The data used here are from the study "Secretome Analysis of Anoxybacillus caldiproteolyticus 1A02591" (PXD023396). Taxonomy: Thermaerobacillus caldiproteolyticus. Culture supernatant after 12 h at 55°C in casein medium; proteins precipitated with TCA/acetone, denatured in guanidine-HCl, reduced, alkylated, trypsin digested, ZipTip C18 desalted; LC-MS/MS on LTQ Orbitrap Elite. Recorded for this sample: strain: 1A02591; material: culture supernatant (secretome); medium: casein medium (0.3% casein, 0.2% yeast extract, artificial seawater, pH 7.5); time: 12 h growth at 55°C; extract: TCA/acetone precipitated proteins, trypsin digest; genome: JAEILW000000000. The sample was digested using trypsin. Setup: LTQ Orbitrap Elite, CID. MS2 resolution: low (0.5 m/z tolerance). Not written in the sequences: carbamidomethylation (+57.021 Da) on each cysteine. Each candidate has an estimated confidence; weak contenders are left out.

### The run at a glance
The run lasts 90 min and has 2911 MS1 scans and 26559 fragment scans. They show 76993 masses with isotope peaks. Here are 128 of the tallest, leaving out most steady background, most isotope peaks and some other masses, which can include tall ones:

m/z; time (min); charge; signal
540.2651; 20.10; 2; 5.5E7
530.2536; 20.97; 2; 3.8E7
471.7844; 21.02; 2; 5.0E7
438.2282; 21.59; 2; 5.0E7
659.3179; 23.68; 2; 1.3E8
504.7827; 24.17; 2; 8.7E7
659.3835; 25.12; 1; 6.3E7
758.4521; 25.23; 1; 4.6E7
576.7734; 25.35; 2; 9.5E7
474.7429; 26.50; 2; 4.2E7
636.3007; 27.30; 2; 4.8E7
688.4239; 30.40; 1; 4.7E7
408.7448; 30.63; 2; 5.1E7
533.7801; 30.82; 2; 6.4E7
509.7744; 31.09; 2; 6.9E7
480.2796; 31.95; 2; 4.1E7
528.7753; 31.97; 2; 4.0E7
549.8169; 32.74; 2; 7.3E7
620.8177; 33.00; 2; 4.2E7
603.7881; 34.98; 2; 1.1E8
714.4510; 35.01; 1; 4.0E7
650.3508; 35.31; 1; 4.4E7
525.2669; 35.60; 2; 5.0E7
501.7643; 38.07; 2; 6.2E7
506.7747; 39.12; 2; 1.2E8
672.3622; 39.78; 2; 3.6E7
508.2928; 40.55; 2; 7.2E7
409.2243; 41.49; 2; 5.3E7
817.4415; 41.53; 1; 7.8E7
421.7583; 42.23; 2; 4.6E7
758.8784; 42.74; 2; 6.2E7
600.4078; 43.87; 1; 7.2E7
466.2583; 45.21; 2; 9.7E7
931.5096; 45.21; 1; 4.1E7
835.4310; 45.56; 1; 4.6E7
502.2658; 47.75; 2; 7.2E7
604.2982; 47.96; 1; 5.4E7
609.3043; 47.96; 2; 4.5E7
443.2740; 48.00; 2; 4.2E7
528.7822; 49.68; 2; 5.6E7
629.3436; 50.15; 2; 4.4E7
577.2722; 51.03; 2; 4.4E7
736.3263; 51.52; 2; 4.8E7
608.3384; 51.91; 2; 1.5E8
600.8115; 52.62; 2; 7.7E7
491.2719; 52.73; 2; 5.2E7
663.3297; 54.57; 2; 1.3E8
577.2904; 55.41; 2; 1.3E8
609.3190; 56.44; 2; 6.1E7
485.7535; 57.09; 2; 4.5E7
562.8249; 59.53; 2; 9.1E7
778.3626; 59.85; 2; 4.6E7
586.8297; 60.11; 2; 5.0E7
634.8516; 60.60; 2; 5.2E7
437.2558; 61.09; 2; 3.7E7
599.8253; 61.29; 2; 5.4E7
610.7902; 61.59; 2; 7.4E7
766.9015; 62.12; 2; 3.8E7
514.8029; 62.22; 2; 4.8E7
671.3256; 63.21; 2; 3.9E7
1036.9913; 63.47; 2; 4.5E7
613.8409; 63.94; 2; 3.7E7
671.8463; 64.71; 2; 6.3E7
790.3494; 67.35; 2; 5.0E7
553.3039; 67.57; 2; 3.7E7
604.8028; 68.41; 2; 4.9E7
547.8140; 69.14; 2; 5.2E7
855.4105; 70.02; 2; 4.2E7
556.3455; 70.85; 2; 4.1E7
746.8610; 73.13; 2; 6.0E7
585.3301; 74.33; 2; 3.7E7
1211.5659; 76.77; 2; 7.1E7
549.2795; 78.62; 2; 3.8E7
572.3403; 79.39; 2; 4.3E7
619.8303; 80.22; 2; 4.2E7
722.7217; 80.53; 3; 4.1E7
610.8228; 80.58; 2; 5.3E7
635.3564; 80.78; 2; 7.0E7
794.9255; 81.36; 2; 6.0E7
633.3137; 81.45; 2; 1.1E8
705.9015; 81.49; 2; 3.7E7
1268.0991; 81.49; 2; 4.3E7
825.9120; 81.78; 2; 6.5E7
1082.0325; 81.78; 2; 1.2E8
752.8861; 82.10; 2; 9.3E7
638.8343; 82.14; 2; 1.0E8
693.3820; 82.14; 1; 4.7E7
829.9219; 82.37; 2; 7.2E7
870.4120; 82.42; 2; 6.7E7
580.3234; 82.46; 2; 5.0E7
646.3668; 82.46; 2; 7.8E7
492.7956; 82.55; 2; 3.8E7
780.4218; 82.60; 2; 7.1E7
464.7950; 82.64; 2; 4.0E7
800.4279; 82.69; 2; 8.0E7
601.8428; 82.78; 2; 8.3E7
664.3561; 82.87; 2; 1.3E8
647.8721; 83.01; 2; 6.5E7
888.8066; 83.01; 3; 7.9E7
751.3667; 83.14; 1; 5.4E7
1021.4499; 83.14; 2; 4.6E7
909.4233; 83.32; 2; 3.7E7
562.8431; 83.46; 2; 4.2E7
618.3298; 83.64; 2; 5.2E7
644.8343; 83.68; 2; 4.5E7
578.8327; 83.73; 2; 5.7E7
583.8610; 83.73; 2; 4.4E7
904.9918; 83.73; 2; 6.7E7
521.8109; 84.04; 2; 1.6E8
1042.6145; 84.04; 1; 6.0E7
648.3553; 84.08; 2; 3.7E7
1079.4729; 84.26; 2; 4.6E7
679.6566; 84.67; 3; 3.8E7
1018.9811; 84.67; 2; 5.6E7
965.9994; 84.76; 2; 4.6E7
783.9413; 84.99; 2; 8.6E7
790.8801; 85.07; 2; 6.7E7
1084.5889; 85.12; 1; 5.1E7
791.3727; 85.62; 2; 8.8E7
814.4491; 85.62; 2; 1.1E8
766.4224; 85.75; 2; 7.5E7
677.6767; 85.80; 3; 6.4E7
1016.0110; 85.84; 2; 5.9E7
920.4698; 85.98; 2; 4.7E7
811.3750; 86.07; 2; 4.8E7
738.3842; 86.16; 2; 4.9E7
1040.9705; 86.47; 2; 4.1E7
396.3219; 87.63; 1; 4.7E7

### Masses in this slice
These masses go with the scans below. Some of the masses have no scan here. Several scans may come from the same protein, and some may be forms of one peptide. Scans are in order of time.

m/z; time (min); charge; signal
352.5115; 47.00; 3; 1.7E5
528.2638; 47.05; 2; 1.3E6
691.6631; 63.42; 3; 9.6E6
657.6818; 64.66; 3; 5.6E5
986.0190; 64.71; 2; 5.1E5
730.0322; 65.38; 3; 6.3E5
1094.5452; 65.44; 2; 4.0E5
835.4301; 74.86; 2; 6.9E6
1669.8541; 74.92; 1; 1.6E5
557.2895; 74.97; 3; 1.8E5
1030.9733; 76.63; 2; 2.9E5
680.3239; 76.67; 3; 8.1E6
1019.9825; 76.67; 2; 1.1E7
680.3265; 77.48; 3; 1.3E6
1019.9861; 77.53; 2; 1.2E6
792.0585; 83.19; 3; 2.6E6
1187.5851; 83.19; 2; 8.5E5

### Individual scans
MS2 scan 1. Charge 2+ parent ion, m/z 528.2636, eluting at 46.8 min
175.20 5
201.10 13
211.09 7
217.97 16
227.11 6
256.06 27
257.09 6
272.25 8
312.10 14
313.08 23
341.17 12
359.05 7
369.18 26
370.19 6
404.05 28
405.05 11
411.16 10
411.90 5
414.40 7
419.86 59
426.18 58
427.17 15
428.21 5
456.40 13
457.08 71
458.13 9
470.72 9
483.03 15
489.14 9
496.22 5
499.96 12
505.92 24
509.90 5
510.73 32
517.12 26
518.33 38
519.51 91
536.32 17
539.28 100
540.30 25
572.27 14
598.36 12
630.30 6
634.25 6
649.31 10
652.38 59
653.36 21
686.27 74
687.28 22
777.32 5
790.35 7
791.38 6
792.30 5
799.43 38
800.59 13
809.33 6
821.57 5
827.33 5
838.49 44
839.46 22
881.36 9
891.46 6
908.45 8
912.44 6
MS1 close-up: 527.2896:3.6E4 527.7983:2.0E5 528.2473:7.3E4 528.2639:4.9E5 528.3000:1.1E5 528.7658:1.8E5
Peak identities: {"175.20": "y(1) +R", "312.10": "y(2) +H", "426.18": "y(3) +N", "539.28": "y(4) +I", "652.38": "y(5) +I", "838.49": "y(6) +W", "419.86": "y(6)^2", "499.96": "y(7)^2 +C", "217.97": "b(2) +GC", "404.05": "b(3) +W", "517.12": "b(4) +I", "630.30": "b(5) +I", "881.36": "b(7) +NH", "489.14": "a(4)", "519.51": "precursor-18^2", "405.05": "b(3) M+1", "427.17": "y(3) M+1", "540.30": "y(4) M+1", "653.36": "y(5) M+1", "839.46": "y(6) M+1"}
First choice: GCWIINHR [99%]

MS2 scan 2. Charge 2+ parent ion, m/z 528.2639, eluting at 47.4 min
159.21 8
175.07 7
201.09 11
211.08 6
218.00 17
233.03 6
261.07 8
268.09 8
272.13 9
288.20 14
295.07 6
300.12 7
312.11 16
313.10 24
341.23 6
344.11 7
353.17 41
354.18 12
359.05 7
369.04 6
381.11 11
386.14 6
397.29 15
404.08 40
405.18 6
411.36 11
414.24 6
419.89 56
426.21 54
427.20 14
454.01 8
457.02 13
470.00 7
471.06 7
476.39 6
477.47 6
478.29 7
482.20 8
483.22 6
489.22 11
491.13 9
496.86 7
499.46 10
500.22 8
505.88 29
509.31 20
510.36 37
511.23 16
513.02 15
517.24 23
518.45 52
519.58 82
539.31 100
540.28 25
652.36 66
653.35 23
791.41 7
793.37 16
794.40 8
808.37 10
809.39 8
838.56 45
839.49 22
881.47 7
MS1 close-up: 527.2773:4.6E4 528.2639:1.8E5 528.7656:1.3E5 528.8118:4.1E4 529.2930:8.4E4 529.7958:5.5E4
Same precursor as scan 1. Recurring here: that scan's b(7), y(1), y(2), y(3), y(4), y(5), y(6) and y(6)^2.
Peak identities: {"175.07": "y(1) +R", "312.11": "y(2) +H", "426.21": "y(3) +N", "539.31": "y(4) +I", "652.36": "y(5) +I", "838.56": "y(6) +W", "419.89": "y(6)^2", "218.00": "b(2) +GC", "404.08": "b(3) +W", "517.24": "b(4) +I", "881.47": "b(7) +INH", "295.07": "y(2)-17", "386.14": "b(3)-18", "489.22": "a(4)", "519.58": "precursor-18^2", "159.21": "imm(W)", "405.18": "b(3) M+1", "427.20": "y(3) M+1", "540.28": "y(4) M+1", "653.35": "y(5) M+1", "839.49": "y(6) M+1"}
First choice: GCWIINHR [99%]

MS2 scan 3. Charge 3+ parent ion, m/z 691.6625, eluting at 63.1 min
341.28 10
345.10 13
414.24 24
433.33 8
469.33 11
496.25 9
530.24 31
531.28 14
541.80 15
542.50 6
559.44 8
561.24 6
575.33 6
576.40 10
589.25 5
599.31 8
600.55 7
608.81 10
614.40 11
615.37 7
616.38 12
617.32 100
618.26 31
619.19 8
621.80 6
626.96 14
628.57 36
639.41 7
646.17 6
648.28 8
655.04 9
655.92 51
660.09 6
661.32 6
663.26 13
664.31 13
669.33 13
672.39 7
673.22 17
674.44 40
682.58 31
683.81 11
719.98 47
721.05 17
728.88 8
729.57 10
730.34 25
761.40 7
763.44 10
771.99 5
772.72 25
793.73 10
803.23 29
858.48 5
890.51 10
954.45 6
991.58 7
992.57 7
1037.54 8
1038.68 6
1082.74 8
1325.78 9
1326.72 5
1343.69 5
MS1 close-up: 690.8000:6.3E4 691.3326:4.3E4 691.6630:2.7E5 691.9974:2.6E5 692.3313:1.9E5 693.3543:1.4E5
Peak identities: {"433.33": "y(4)", "530.24": "y(5) +P", "617.32": "y(6) +S", "730.34": "y(7) +I", "991.58": "y(9) +CT", "496.25": "y(9)^2", "803.23": "y(14)^2", "341.28": "b(3) +VIQ", "469.33": "b(4) +Q", "1082.74": "b(9)", "541.80": "b(9)^2", "621.80": "b(10)^2 +C", "1343.69": "b(11) +T", "672.39": "b(11)^2", "728.88": "b(12)^2 +I", "772.72": "b(13)^2 +S", "599.31": "y(6)-18", "719.98": "b(12)-18^2", "763.44": "b(13)-18^2", "663.26": "b(6)-17 or b(11)-18^2", "531.28": "y(5) M+1", "618.26": "y(6) M+1"}
First choice: VIQQPNCLECTISPN[Deamidated]GNK [75%]; else VIQQPNCLECTISPNGN[Deamidated]K [15%]
The site of the modification is ambiguous.

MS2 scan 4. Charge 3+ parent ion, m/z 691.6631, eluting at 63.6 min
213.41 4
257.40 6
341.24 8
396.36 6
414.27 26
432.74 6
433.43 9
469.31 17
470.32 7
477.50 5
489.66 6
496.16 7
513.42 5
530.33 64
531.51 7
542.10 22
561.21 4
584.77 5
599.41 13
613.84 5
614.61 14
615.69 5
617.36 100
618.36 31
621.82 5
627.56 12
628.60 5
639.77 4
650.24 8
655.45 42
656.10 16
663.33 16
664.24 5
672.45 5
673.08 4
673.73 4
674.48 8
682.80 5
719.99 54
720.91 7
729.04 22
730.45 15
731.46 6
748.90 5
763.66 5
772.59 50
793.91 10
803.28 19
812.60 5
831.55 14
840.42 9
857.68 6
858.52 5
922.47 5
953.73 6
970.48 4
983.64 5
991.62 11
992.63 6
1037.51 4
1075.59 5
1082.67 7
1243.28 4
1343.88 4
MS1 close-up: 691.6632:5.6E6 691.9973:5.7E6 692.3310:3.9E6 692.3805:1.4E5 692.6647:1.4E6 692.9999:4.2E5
Peak identities: {"433.43": "y(4)", "530.33": "y(5) +P", "617.36": "y(6) +S", "730.45": "y(7) +I", "831.55": "y(8) +T", "991.62": "y(9) +C", "803.28": "y(14)^2", "341.24": "b(3) +VIQ", "469.31": "b(4) +Q", "840.42": "b(7) +PNC", "1082.67": "b(9) +LE", "542.10": "b(9)^2", "621.82": "b(10)^2 +C", "672.45": "b(11)^2 +T", "729.04": "b(12)^2 +I", "772.59": "b(13)^2 +S", "599.41": "y(6)-18", "793.91": "y(14)-18^2", "719.99": "b(12)-18^2", "663.33": "b(11)-18^2 or b(6)-17", "470.32": "b(4) M+1", "531.51": "y(5) M+1", "618.36": "y(6) M+1", "731.46": "y(7) M+1", "992.63": "y(9) M+1"}
First choice: VIQQPNCLECTISPN[Deamidated]GNK [75%]; else VIQQPNCLECTISPNGN[Deamidated]K [15%]
The site of the modification is ambiguous.

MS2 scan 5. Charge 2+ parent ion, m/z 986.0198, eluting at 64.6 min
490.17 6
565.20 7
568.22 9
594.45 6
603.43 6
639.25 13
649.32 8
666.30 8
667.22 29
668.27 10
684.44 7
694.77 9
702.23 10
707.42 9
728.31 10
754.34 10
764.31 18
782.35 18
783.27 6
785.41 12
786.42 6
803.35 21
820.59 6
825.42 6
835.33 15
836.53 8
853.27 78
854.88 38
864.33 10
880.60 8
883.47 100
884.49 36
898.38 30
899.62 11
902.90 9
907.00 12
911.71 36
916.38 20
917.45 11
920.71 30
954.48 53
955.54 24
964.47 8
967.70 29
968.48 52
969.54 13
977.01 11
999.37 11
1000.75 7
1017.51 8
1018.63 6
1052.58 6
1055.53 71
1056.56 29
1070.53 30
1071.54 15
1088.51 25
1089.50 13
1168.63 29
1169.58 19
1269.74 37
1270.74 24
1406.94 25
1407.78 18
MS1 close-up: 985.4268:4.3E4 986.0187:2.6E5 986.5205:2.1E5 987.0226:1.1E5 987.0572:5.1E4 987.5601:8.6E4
Peak identities: {"883.47": "y(8)", "954.48": "y(9) +A", "1055.53": "y(10) +T", "1168.63": "y(11) +I", "1269.74": "y(12) +T", "754.34": "y(14)^2 +TH", "565.20": "b(5)", "702.23": "b(6) +H", "803.35": "b(7) +T", "916.38": "b(8) +I", "1017.51": "b(9) +T", "1088.51": "b(10) +A", "728.31": "b(13)^2 +PNR", "820.59": "b(15)^2 +PS", "684.44": "b(6)-18", "785.41": "b(7)-18", "898.38": "b(8)-18", "999.37": "b(9)-18", "1070.53": "b(10)-18", "977.01": "precursor-18^2", "884.49": "y(8) M+1", "917.45": "b(8) M+1", "955.54": "y(9) M+1", "1018.63": "b(9) M+1", "1056.56": "y(10) M+1", "1071.54": "b(10)-18 M+1", "1089.50": "b(10) M+1", "1169.58": "y(11) M+1", "1270.74": "y(12) M+1"}
First choice: FTQSTHTITAPNRPSSIL [99%]

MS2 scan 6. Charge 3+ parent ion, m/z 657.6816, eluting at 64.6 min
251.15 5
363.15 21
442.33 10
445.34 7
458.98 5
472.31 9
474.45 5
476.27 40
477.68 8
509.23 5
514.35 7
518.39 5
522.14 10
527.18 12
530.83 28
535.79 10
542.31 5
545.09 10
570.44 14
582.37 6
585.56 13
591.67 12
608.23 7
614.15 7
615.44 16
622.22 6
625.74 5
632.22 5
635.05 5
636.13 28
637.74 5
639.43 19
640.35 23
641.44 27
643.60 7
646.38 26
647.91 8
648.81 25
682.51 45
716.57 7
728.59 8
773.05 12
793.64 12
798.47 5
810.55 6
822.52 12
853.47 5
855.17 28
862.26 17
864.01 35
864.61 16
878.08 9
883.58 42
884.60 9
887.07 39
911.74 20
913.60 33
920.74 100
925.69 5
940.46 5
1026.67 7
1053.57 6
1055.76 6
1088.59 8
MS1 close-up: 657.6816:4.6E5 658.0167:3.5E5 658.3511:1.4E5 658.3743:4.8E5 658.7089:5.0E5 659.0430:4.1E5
Same neutral mass as scan 5, in a different charge state and at about the same time. Shared peaks include scan 5's b(10), b(13)^2, y(8) and y(10).
Peak identities: {"883.58": "y(8)", "442.33": "y(8)^2", "477.68": "y(9)^2 +A", "1055.76": "y(10) +T", "862.26": "y(16)^2", "509.23": "b(9)^2", "1088.59": "b(10) +A", "545.09": "b(10)^2", "728.59": "b(13)^2 +PNR", "864.01": "b(16)^2 +PSS", "920.74": "b(17)^2 +I", "535.79": "b(10)-18^2", "641.44": "b(12)-18^2", "855.17": "b(16)-18^2", "884.60": "y(8) M+1"}
First choice: FTQSTHTITAPNRPSSIL [75%]

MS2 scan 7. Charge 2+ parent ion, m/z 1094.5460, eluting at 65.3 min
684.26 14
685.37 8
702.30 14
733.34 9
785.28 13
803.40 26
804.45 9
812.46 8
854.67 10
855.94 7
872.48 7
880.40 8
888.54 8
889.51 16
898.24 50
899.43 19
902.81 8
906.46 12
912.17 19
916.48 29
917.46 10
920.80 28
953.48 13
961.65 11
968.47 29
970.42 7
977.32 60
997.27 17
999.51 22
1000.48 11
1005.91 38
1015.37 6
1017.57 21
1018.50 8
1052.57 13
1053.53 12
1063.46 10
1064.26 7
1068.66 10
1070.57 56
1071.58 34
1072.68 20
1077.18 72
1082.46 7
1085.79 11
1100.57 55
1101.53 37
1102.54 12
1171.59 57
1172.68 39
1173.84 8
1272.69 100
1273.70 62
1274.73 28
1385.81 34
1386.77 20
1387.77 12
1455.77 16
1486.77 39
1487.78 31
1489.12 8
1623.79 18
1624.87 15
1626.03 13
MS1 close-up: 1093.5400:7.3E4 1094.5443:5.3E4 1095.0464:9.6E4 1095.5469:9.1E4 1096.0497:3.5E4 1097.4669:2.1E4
Compared with scan 5, this peptide measures about 217.05 Da heavier. The peaks in common include scan 5's b(6), b(7), b(8) and b(9). Moved by the same mass: scan 5's y(8) to 1100.57 (y(10) here), y(9) to 1171.59 (y(11) here), y(10) to 1272.69 (y(12) here), y(11) to 1385.81 (y(13) here), y(12) to 1486.77 (y(14) here).
Peak identities: {"733.34": "y(7)", "889.51": "y(8) +R", "1100.57": "y(10) +PN", "1171.59": "y(11) +A", "1272.69": "y(12) +T", "1385.81": "y(13) +I", "1486.77": "y(14) +T", "1623.79": "y(15) +H", "812.46": "y(15)^2", "906.46": "y(17)^2 +ST", "970.42": "y(18)^2 +Q", "702.30": "b(6)", "803.40": "b(7) +T", "916.48": "b(8) +I", "1017.57": "b(9) +T", "1455.77": "b(13)", "977.32": "b(18)^2", "872.48": "y(8)-17", "1082.46": "y(10)-18", "684.26": "b(6)-18", "999.51": "b(9)-18", "1070.57": "b(10)-18", "888.54": "a(8)", "1085.79": "precursor-18^2", "804.45": "b(7) M+1", "917.46": "b(8) M+1", "1018.50": "b(9) M+1", "1071.58": "b(10)-18 M+1", "1101.53": "y(10) M+1", "1172.68": "y(11) M+1", "1273.70": "y(12) M+1", "1386.77": "y(13) M+1", "1487.78": "y(14) M+1", "1624.87": "y(15) M+1"}
First choice: FTQSTHTITAPNRPSSILGC [99%]

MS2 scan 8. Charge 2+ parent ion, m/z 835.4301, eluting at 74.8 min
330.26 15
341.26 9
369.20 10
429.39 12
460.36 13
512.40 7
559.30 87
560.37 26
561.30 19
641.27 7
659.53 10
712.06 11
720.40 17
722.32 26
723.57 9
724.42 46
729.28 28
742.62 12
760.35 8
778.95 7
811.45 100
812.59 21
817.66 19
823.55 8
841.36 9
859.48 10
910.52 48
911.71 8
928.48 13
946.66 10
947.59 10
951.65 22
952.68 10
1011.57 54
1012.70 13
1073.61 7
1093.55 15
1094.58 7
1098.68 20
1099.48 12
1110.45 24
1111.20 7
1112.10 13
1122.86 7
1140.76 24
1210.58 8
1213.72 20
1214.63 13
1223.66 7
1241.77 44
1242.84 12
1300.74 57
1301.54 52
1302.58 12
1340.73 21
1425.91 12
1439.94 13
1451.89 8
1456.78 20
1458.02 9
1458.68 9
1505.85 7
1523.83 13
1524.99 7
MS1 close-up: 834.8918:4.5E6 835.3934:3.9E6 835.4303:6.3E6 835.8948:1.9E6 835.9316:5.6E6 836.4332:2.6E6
Peak identities: {"460.36": "y(4)", "724.42": "y(6) +YT", "811.45": "y(7) +S", "910.52": "y(8) +V", "1011.57": "y(9) +T", "1140.76": "y(10) +E", "1241.77": "y(11) +T", "1340.73": "y(12) +V", "1439.94": "y(13) +V", "720.40": "y(13)^2", "330.26": "b(3) +TEV", "429.39": "b(4) +V", "760.35": "b(7) +TET", "859.48": "b(8) +V", "1210.58": "b(11) +SYT", "1523.83": "b(14) +DVV", "1223.66": "y(11)-18", "512.40": "b(5)-18", "641.27": "b(6)-18", "841.36": "b(8)-18", "928.48": "b(9)-18", "1505.85": "b(14)-18", "812.59": "y(7) M+1", "911.71": "y(8) M+1", "1012.70": "y(9) M+1", "1242.84": "y(11) M+1", "1524.99": "b(14) M+1"}
First choice: TEVVTETVSYTDVVK [99%]

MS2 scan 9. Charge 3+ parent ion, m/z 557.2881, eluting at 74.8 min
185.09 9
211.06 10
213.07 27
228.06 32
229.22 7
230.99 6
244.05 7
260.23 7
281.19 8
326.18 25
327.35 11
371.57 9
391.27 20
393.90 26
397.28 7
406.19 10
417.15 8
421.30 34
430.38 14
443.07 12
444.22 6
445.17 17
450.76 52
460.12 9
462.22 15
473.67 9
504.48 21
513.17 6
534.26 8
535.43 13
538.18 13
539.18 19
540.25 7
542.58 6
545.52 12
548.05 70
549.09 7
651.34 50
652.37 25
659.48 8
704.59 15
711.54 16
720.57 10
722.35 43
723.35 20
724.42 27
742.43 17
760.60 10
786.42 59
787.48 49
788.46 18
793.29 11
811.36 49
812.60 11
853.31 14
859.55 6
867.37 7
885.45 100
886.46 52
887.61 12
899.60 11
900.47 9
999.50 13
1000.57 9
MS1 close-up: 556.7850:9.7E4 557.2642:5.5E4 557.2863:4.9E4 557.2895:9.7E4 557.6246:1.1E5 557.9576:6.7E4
The same neutral mass as scan 8, in a different charge state and at about the same time. The peaks in common include scan 8's b(8), y(4), y(6), y(7) and y(13)^2.
Peak identities: {"460.12": "y(4)", "281.19": "y(5)^2 +T", "724.42": "y(6) +Y", "811.36": "y(7) +S", "406.19": "y(7)^2", "720.57": "y(13)^2", "659.48": "b(6)", "859.55": "b(8) +TV", "430.38": "b(8)^2", "473.67": "b(9)^2 +S", "228.06": "y(2)-18", "397.28": "y(7)-18^2", "213.07": "b(2)-18", "421.30": "b(8)-18^2"}
First choice: TEVVTETVSYTDVVK [90%]

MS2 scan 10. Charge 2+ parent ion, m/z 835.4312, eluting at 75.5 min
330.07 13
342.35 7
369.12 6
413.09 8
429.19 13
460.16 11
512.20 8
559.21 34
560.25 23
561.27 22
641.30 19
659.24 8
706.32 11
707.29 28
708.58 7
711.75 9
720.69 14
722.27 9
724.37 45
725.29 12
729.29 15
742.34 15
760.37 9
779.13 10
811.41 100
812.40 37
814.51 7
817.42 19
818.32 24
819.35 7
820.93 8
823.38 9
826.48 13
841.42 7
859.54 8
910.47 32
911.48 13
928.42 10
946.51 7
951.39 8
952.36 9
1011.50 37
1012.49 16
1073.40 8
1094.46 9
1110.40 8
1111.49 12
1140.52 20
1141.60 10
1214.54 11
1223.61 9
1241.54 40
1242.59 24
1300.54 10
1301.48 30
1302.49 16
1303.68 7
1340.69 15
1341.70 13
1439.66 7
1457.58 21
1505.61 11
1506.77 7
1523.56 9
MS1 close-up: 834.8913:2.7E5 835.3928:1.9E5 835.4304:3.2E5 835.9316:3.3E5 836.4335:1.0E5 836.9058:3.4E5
The same precursor as scan 8. Recurring here: scan 8's y(6), y(7), y(8), y(9), y(10), y(11), y(12) and y(13).
Peak identities: {"460.16": "y(4)", "561.27": "y(5) +T", "724.37": "y(6) +Y", "811.41": "y(7) +S", "910.47": "y(8) +V", "1011.50": "y(9) +T", "1140.52": "y(10) +E", "1241.54": "y(11) +T", "1340.69": "y(12) +V", "1439.66": "y(13) +V", "330.07": "b(3) +TEV", "429.19": "b(4) +V", "659.24": "b(6) +TE", "760.37": "b(7) +T", "859.54": "b(8) +V", "946.51": "b(9) +S", "706.32": "y(6)-18", "707.29": "y(6)-17", "1223.61": "y(11)-18", "512.20": "b(5)-18", "641.30": "b(6)-18", "742.34": "b(7)-18", "841.42": "b(8)-18", "928.42": "b(9)-18", "1505.61": "b(14)-18", "826.48": "precursor-18^2", "725.29": "y(6) M+1", "812.40": "y(7) M+1", "911.48": "y(8) M+1", "1012.49": "y(9) M+1", "1141.60": "y(10) M+1", "1242.59": "y(11) M+1", "1341.70": "y(12) M+1", "1506.77": "b(14)-18 M+1"}
First choice: TEVVTETVSYTDVVK [99%]

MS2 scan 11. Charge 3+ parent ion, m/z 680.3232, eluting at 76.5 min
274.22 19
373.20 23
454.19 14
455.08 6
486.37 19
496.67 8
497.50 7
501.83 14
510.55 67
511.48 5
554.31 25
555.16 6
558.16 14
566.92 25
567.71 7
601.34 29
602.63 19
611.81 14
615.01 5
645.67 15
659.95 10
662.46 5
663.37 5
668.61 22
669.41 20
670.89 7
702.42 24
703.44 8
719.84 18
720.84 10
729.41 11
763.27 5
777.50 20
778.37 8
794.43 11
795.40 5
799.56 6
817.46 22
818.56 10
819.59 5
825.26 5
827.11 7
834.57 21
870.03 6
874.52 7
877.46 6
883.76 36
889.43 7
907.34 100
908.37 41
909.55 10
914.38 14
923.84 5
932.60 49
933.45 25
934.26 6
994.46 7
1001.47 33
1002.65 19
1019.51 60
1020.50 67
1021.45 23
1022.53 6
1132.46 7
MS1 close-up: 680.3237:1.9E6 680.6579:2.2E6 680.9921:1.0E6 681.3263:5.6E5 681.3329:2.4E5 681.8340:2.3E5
Peak identities: {"274.22": "y(2) +VR", "373.20": "y(3) +V", "486.37": "y(4) +I", "601.34": "y(5) +D", "702.42": "y(6) +T", "817.46": "y(7) +D", "932.60": "y(8) +D", "1019.51": "y(9) +S", "1132.46": "y(10) +I", "566.92": "y(10)^2", "907.34": "b(7)", "454.19": "b(7)^2", "1020.50": "b(8) +I", "554.31": "b(9)^2 +S", "611.81": "b(10)^2 +D", "719.84": "b(12)^2 +DT", "777.50": "b(13)^2 +D", "883.76": "b(15)^2 +IV", "889.43": "b(7)-18", "874.52": "b(15)-18^2", "510.55": "y(9)^2 or b(8)^2", "703.44": "y(6) M+1", "818.56": "y(7) M+1", "908.37": "b(7) M+1", "933.45": "y(8) M+1", "1021.45": "b(8) M+1"}
First choice: YRDDEDIISDDTDIVVR [99%]

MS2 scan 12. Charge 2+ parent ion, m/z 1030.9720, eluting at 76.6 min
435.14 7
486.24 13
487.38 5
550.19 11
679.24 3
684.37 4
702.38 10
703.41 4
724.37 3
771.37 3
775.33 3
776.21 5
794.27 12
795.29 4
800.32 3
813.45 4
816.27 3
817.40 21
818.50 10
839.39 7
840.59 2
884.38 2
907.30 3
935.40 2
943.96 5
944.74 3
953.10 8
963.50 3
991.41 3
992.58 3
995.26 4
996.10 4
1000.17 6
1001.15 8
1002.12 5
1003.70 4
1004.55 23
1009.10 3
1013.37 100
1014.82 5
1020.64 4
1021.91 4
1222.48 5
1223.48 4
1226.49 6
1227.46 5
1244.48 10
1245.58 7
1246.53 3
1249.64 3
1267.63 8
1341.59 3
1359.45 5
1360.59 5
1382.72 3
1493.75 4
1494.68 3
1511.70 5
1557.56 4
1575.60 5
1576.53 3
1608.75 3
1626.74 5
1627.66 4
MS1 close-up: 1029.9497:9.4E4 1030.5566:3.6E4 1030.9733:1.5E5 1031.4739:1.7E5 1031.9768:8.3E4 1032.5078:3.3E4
Compared with scan 11, this peptide measures about 21.98 Da heavier. Recurring here: scan 11's b(7), y(4), y(6) and y(7).
Peak identities: {"486.24": "y(4)", "702.38": "y(6) +TD", "817.40": "y(7) +D", "1267.63": "y(11)", "1382.72": "y(12) +D", "1511.70": "y(13) +E", "1626.74": "y(14) +D", "435.14": "b(3) +YRD", "550.19": "b(4) +D", "679.24": "b(5) +E", "794.27": "b(6) +D", "907.30": "b(7) +I", "1244.48": "b(10) +ISD[Cation:Na]", "1359.45": "b(11) +D", "1575.60": "b(13) +TD", "684.37": "y(6)-18", "800.32": "y(7)-17", "1249.64": "y(11)-18", "1493.75": "y(13)-18", "1608.75": "y(14)-18", "776.21": "b(6)-18", "1226.49": "b(10)-18", "1341.59": "b(11)-18", "1557.56": "b(13)-18", "1021.91": "precursor-18^2", "487.38": "y(4) M+1", "703.41": "y(6) M+1", "795.29": "b(6) M+1", "818.50": "y(7) M+1", "1245.58": "b(10) M+1", "1360.59": "b(11) M+1", "1576.53": "b(13) M+1", "1627.66": "y(14) M+1"}
First choice: YRDDEDIISDDTDIVVR plus a sodium ion in place of a proton (+21.982 Da), site not determined [90%]

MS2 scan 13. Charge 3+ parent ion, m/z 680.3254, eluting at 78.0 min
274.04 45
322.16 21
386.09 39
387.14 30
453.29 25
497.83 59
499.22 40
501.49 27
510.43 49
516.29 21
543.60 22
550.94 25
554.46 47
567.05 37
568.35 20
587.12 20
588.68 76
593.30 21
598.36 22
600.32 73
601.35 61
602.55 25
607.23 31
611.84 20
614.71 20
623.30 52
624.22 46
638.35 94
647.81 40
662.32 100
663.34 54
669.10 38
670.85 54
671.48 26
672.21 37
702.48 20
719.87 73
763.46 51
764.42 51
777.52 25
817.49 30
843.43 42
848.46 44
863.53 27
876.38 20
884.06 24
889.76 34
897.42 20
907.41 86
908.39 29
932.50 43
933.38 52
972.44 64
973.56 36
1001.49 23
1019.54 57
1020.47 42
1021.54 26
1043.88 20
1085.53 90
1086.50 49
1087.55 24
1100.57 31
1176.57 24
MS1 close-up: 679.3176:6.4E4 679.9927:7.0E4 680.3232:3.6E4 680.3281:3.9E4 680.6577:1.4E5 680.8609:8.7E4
Same precursor as scan 11. Recurring here: scan 11's b(12)^2, b(13)^2, y(5), y(6), y(7), y(8), y(9) and y(10)^2.
Peak identities: {"601.35": "y(5)", "702.48": "y(6) +T", "817.49": "y(7) +D", "932.50": "y(8) +D", "1019.54": "y(9) +S", "510.43": "y(9)^2", "567.05": "y(10)^2 +I", "623.30": "y(11)^2 +I", "907.41": "b(7)", "554.46": "b(9)^2 +IS", "611.84": "b(10)^2 +D", "719.87": "b(12)^2 +DT", "777.52": "b(13)^2 +D", "933.38": "b(16)^2 +IVV", "1001.49": "y(9)-18", "908.39": "b(7) M+1"}
First choice: YRDDEDIISDDTDIVVR [99%]

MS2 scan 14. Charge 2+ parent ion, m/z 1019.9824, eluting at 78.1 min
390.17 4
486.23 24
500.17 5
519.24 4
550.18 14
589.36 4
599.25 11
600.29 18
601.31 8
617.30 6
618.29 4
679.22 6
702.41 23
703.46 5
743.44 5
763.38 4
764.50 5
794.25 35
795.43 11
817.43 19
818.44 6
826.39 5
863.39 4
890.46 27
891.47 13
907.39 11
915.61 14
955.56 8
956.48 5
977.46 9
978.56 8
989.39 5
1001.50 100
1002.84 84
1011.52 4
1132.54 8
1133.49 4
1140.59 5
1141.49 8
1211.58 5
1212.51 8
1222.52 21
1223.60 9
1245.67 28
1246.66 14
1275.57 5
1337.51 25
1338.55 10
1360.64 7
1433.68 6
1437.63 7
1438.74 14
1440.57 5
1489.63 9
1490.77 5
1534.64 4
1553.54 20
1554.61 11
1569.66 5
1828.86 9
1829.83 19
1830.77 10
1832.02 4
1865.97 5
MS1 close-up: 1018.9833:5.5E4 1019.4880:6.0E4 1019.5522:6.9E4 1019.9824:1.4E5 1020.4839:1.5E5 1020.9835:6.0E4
Same neutral mass as scan 11, at another charge, but 2 min later. Shared peaks include that scan's b(7), y(4), y(5), y(6), y(7) and y(10).
Peak identities: {"486.23": "y(4)", "601.31": "y(5) +D", "702.41": "y(6) +T", "817.43": "y(7) +D", "1132.54": "y(10) +ISD", "1245.67": "y(11) +I", "1360.64": "y(12) +D", "1489.63": "y(13) +E", "550.18": "b(4)", "679.22": "b(5) +E", "794.25": "b(6) +D", "907.39": "b(7) +I", "1222.52": "b(10) +ISD", "1337.51": "b(11) +D", "1438.74": "b(12) +T", "1553.54": "b(13) +D", "1001.50": "y(9)-18", "890.46": "b(7)-17", "703.46": "y(6) M+1", "795.43": "b(6) M+1", "818.44": "y(7) M+1", "891.47": "b(7)-17 M+1", "1133.49": "y(10) M+1", "1223.60": "b(10) M+1", "1246.66": "y(11) M+1", "1338.55": "b(11) M+1", "1490.77": "y(13) M+1", "1554.61": "b(13) M+1"}
First choice: YRDDEDIISDDTDIVVR [99%]

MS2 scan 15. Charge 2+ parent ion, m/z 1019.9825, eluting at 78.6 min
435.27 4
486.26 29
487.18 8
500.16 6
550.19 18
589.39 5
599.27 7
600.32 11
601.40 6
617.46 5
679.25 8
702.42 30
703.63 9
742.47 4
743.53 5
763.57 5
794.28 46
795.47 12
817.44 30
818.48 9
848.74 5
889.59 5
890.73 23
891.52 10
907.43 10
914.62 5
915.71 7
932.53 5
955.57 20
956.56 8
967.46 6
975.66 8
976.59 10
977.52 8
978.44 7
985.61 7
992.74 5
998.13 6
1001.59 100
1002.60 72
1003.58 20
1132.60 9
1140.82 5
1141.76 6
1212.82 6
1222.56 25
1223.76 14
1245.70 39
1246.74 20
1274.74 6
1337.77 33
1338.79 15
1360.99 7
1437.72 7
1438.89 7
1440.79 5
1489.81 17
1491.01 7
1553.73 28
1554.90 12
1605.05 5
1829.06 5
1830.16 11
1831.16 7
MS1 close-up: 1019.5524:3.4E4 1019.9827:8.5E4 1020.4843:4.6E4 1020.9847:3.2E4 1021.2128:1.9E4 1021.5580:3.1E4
The same precursor as scan 14. Recurring here: that scan's b(13), y(4), y(5), y(6), y(7), y(10), y(11) and y(13).
Peak identities: {"486.26": "y(4)", "601.40": "y(5) +D", "702.42": "y(6) +T", "817.44": "y(7) +D", "932.53": "y(8) +D", "1132.60": "y(10) +IS", "1245.70": "y(11) +I", "1489.81": "y(13) +ED", "435.27": "b(3) +YRD", "550.19": "b(4) +D", "679.25": "b(5) +E", "794.28": "b(6) +D", "907.43": "b(7) +I", "1222.56": "b(10) +ISD", "1337.77": "b(11) +D", "1553.73": "b(13) +TD", "914.62": "y(8)-18", "487.18": "y(4) M+1", "795.47": "b(6) M+1", "818.48": "y(7) M+1", "1223.76": "b(10) M+1", "1246.74": "y(11) M+1", "1338.79": "b(11) M+1", "1554.90": "b(13) M+1"}
First choice: YRDDEDIISDDTDIVVR [99%]

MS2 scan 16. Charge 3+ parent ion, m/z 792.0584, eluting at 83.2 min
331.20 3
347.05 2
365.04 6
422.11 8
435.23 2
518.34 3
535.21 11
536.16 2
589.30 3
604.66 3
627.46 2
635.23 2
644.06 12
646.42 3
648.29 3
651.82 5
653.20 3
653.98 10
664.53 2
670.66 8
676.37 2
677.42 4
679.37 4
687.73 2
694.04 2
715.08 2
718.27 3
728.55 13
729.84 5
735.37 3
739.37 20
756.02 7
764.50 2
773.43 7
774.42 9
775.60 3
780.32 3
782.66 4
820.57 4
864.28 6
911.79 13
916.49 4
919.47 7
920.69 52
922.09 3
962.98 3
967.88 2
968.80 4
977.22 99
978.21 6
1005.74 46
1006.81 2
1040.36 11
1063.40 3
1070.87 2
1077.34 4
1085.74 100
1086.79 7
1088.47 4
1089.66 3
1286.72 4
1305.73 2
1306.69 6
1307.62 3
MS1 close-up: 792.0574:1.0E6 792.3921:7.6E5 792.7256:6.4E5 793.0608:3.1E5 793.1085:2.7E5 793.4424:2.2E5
Compared with scan 7, this peptide measures about 186.08 Da heavier. Shared peaks include that scan's b(8) and b(18)^2. Shifted by that mass: scan 7's y(7) to 919.47 (y(8) here), y(10) to 1286.72 (y(11) here).
Peak identities: {"365.04": "y(2) +CW", "422.11": "y(3) +G", "535.21": "y(4) +L", "648.29": "y(5) +I", "735.37": "y(6) +S", "919.47": "y(8) +PS", "1286.72": "y(11) +PNR", "644.06": "y(11)^2", "679.37": "y(12)^2 +A", "729.84": "y(13)^2 +T", "916.49": "b(8)", "1088.47": "b(10) +TA", "728.55": "b(13)^2 +PNR", "820.57": "b(15)^2 +PS", "920.69": "b(17)^2 +SI", "977.22": "b(18)^2 +L", "1005.74": "b(19)^2 +G", "1085.74": "b(20)^2 +C", "347.05": "y(2)-18", "911.79": "b(17)-18^2 or b(17)-17^2", "536.16": "y(4) M+1", "1089.66": "b(10) M+1"}
First choice: FTQSTHTITAPNRPSSILGCW [99%]

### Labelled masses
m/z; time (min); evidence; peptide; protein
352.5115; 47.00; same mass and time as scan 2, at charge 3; GCWIINHR; Spore coat protein E (A0A7V9Z9J1)
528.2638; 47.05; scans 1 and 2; GCWIINHR; Spore coat protein E (A0A7V9Z9J1)
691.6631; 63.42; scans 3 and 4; VIQQPNCLECTISPN[Deamidated]GNK (site uncertain); Spore coat protein E (A0A7V9Z9J1)
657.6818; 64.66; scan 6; FTQSTHTITAPNRPSSIL (uncertain); Spore coat protein E (A0A7V9Z9J1), if the peptide is right
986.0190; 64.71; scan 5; FTQSTHTITAPNRPSSIL; Spore coat protein E (A0A7V9Z9J1)
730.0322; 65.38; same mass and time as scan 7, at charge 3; FTQSTHTITAPNRPSSILGC; Spore coat protein E (A0A7V9Z9J1)
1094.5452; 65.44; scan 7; FTQSTHTITAPNRPSSILGC; Spore coat protein E (A0A7V9Z9J1)
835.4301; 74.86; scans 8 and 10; TEVVTETVSYTDVVK; Spore coat protein E (A0A7V9Z9J1)
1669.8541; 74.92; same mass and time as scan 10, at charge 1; TEVVTETVSYTDVVK; Spore coat protein E (A0A7V9Z9J1)
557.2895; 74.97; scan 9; TEVVTETVSYTDVVK; Spore coat protein E (A0A7V9Z9J1)
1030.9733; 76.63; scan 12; YRDDEDIISDDTDIVVR with a sodium ion in place of a proton (+21.982 Da) (unlocalised); Spore coat protein E (A0A7V9Z9J1)
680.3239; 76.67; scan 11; YRDDEDIISDDTDIVVR; Spore coat protein E (A0A7V9Z9J1)
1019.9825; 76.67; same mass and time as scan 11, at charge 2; YRDDEDIISDDTDIVVR; Spore coat protein E (A0A7V9Z9J1)
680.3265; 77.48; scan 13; YRDDEDIISDDTDIVVR; Spore coat protein E (A0A7V9Z9J1)
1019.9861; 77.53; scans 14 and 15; YRDDEDIISDDTDIVVR; Spore coat protein E (A0A7V9Z9J1)
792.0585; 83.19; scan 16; FTQSTHTITAPNRPSSILGCW; Spore coat protein E (A0A7V9Z9J1)
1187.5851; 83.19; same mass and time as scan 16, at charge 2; FTQSTHTITAPNRPSSILGCW; Spore coat protein E (A0A7V9Z9J1)

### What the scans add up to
- Scans 1, 2, 3, 4, 5, 7, 8, 9, 10, 11, 12, 13, 14, 15 and 16: 7 peptides of Spore coat protein E (HNR31_003393, A0A7V9Z9J1, Thermaerobacillus caldiproteolyticus). These scans cover residues 19-44, 74-88 and 91-125 of its 181 residues. Scan 6 may belong here too.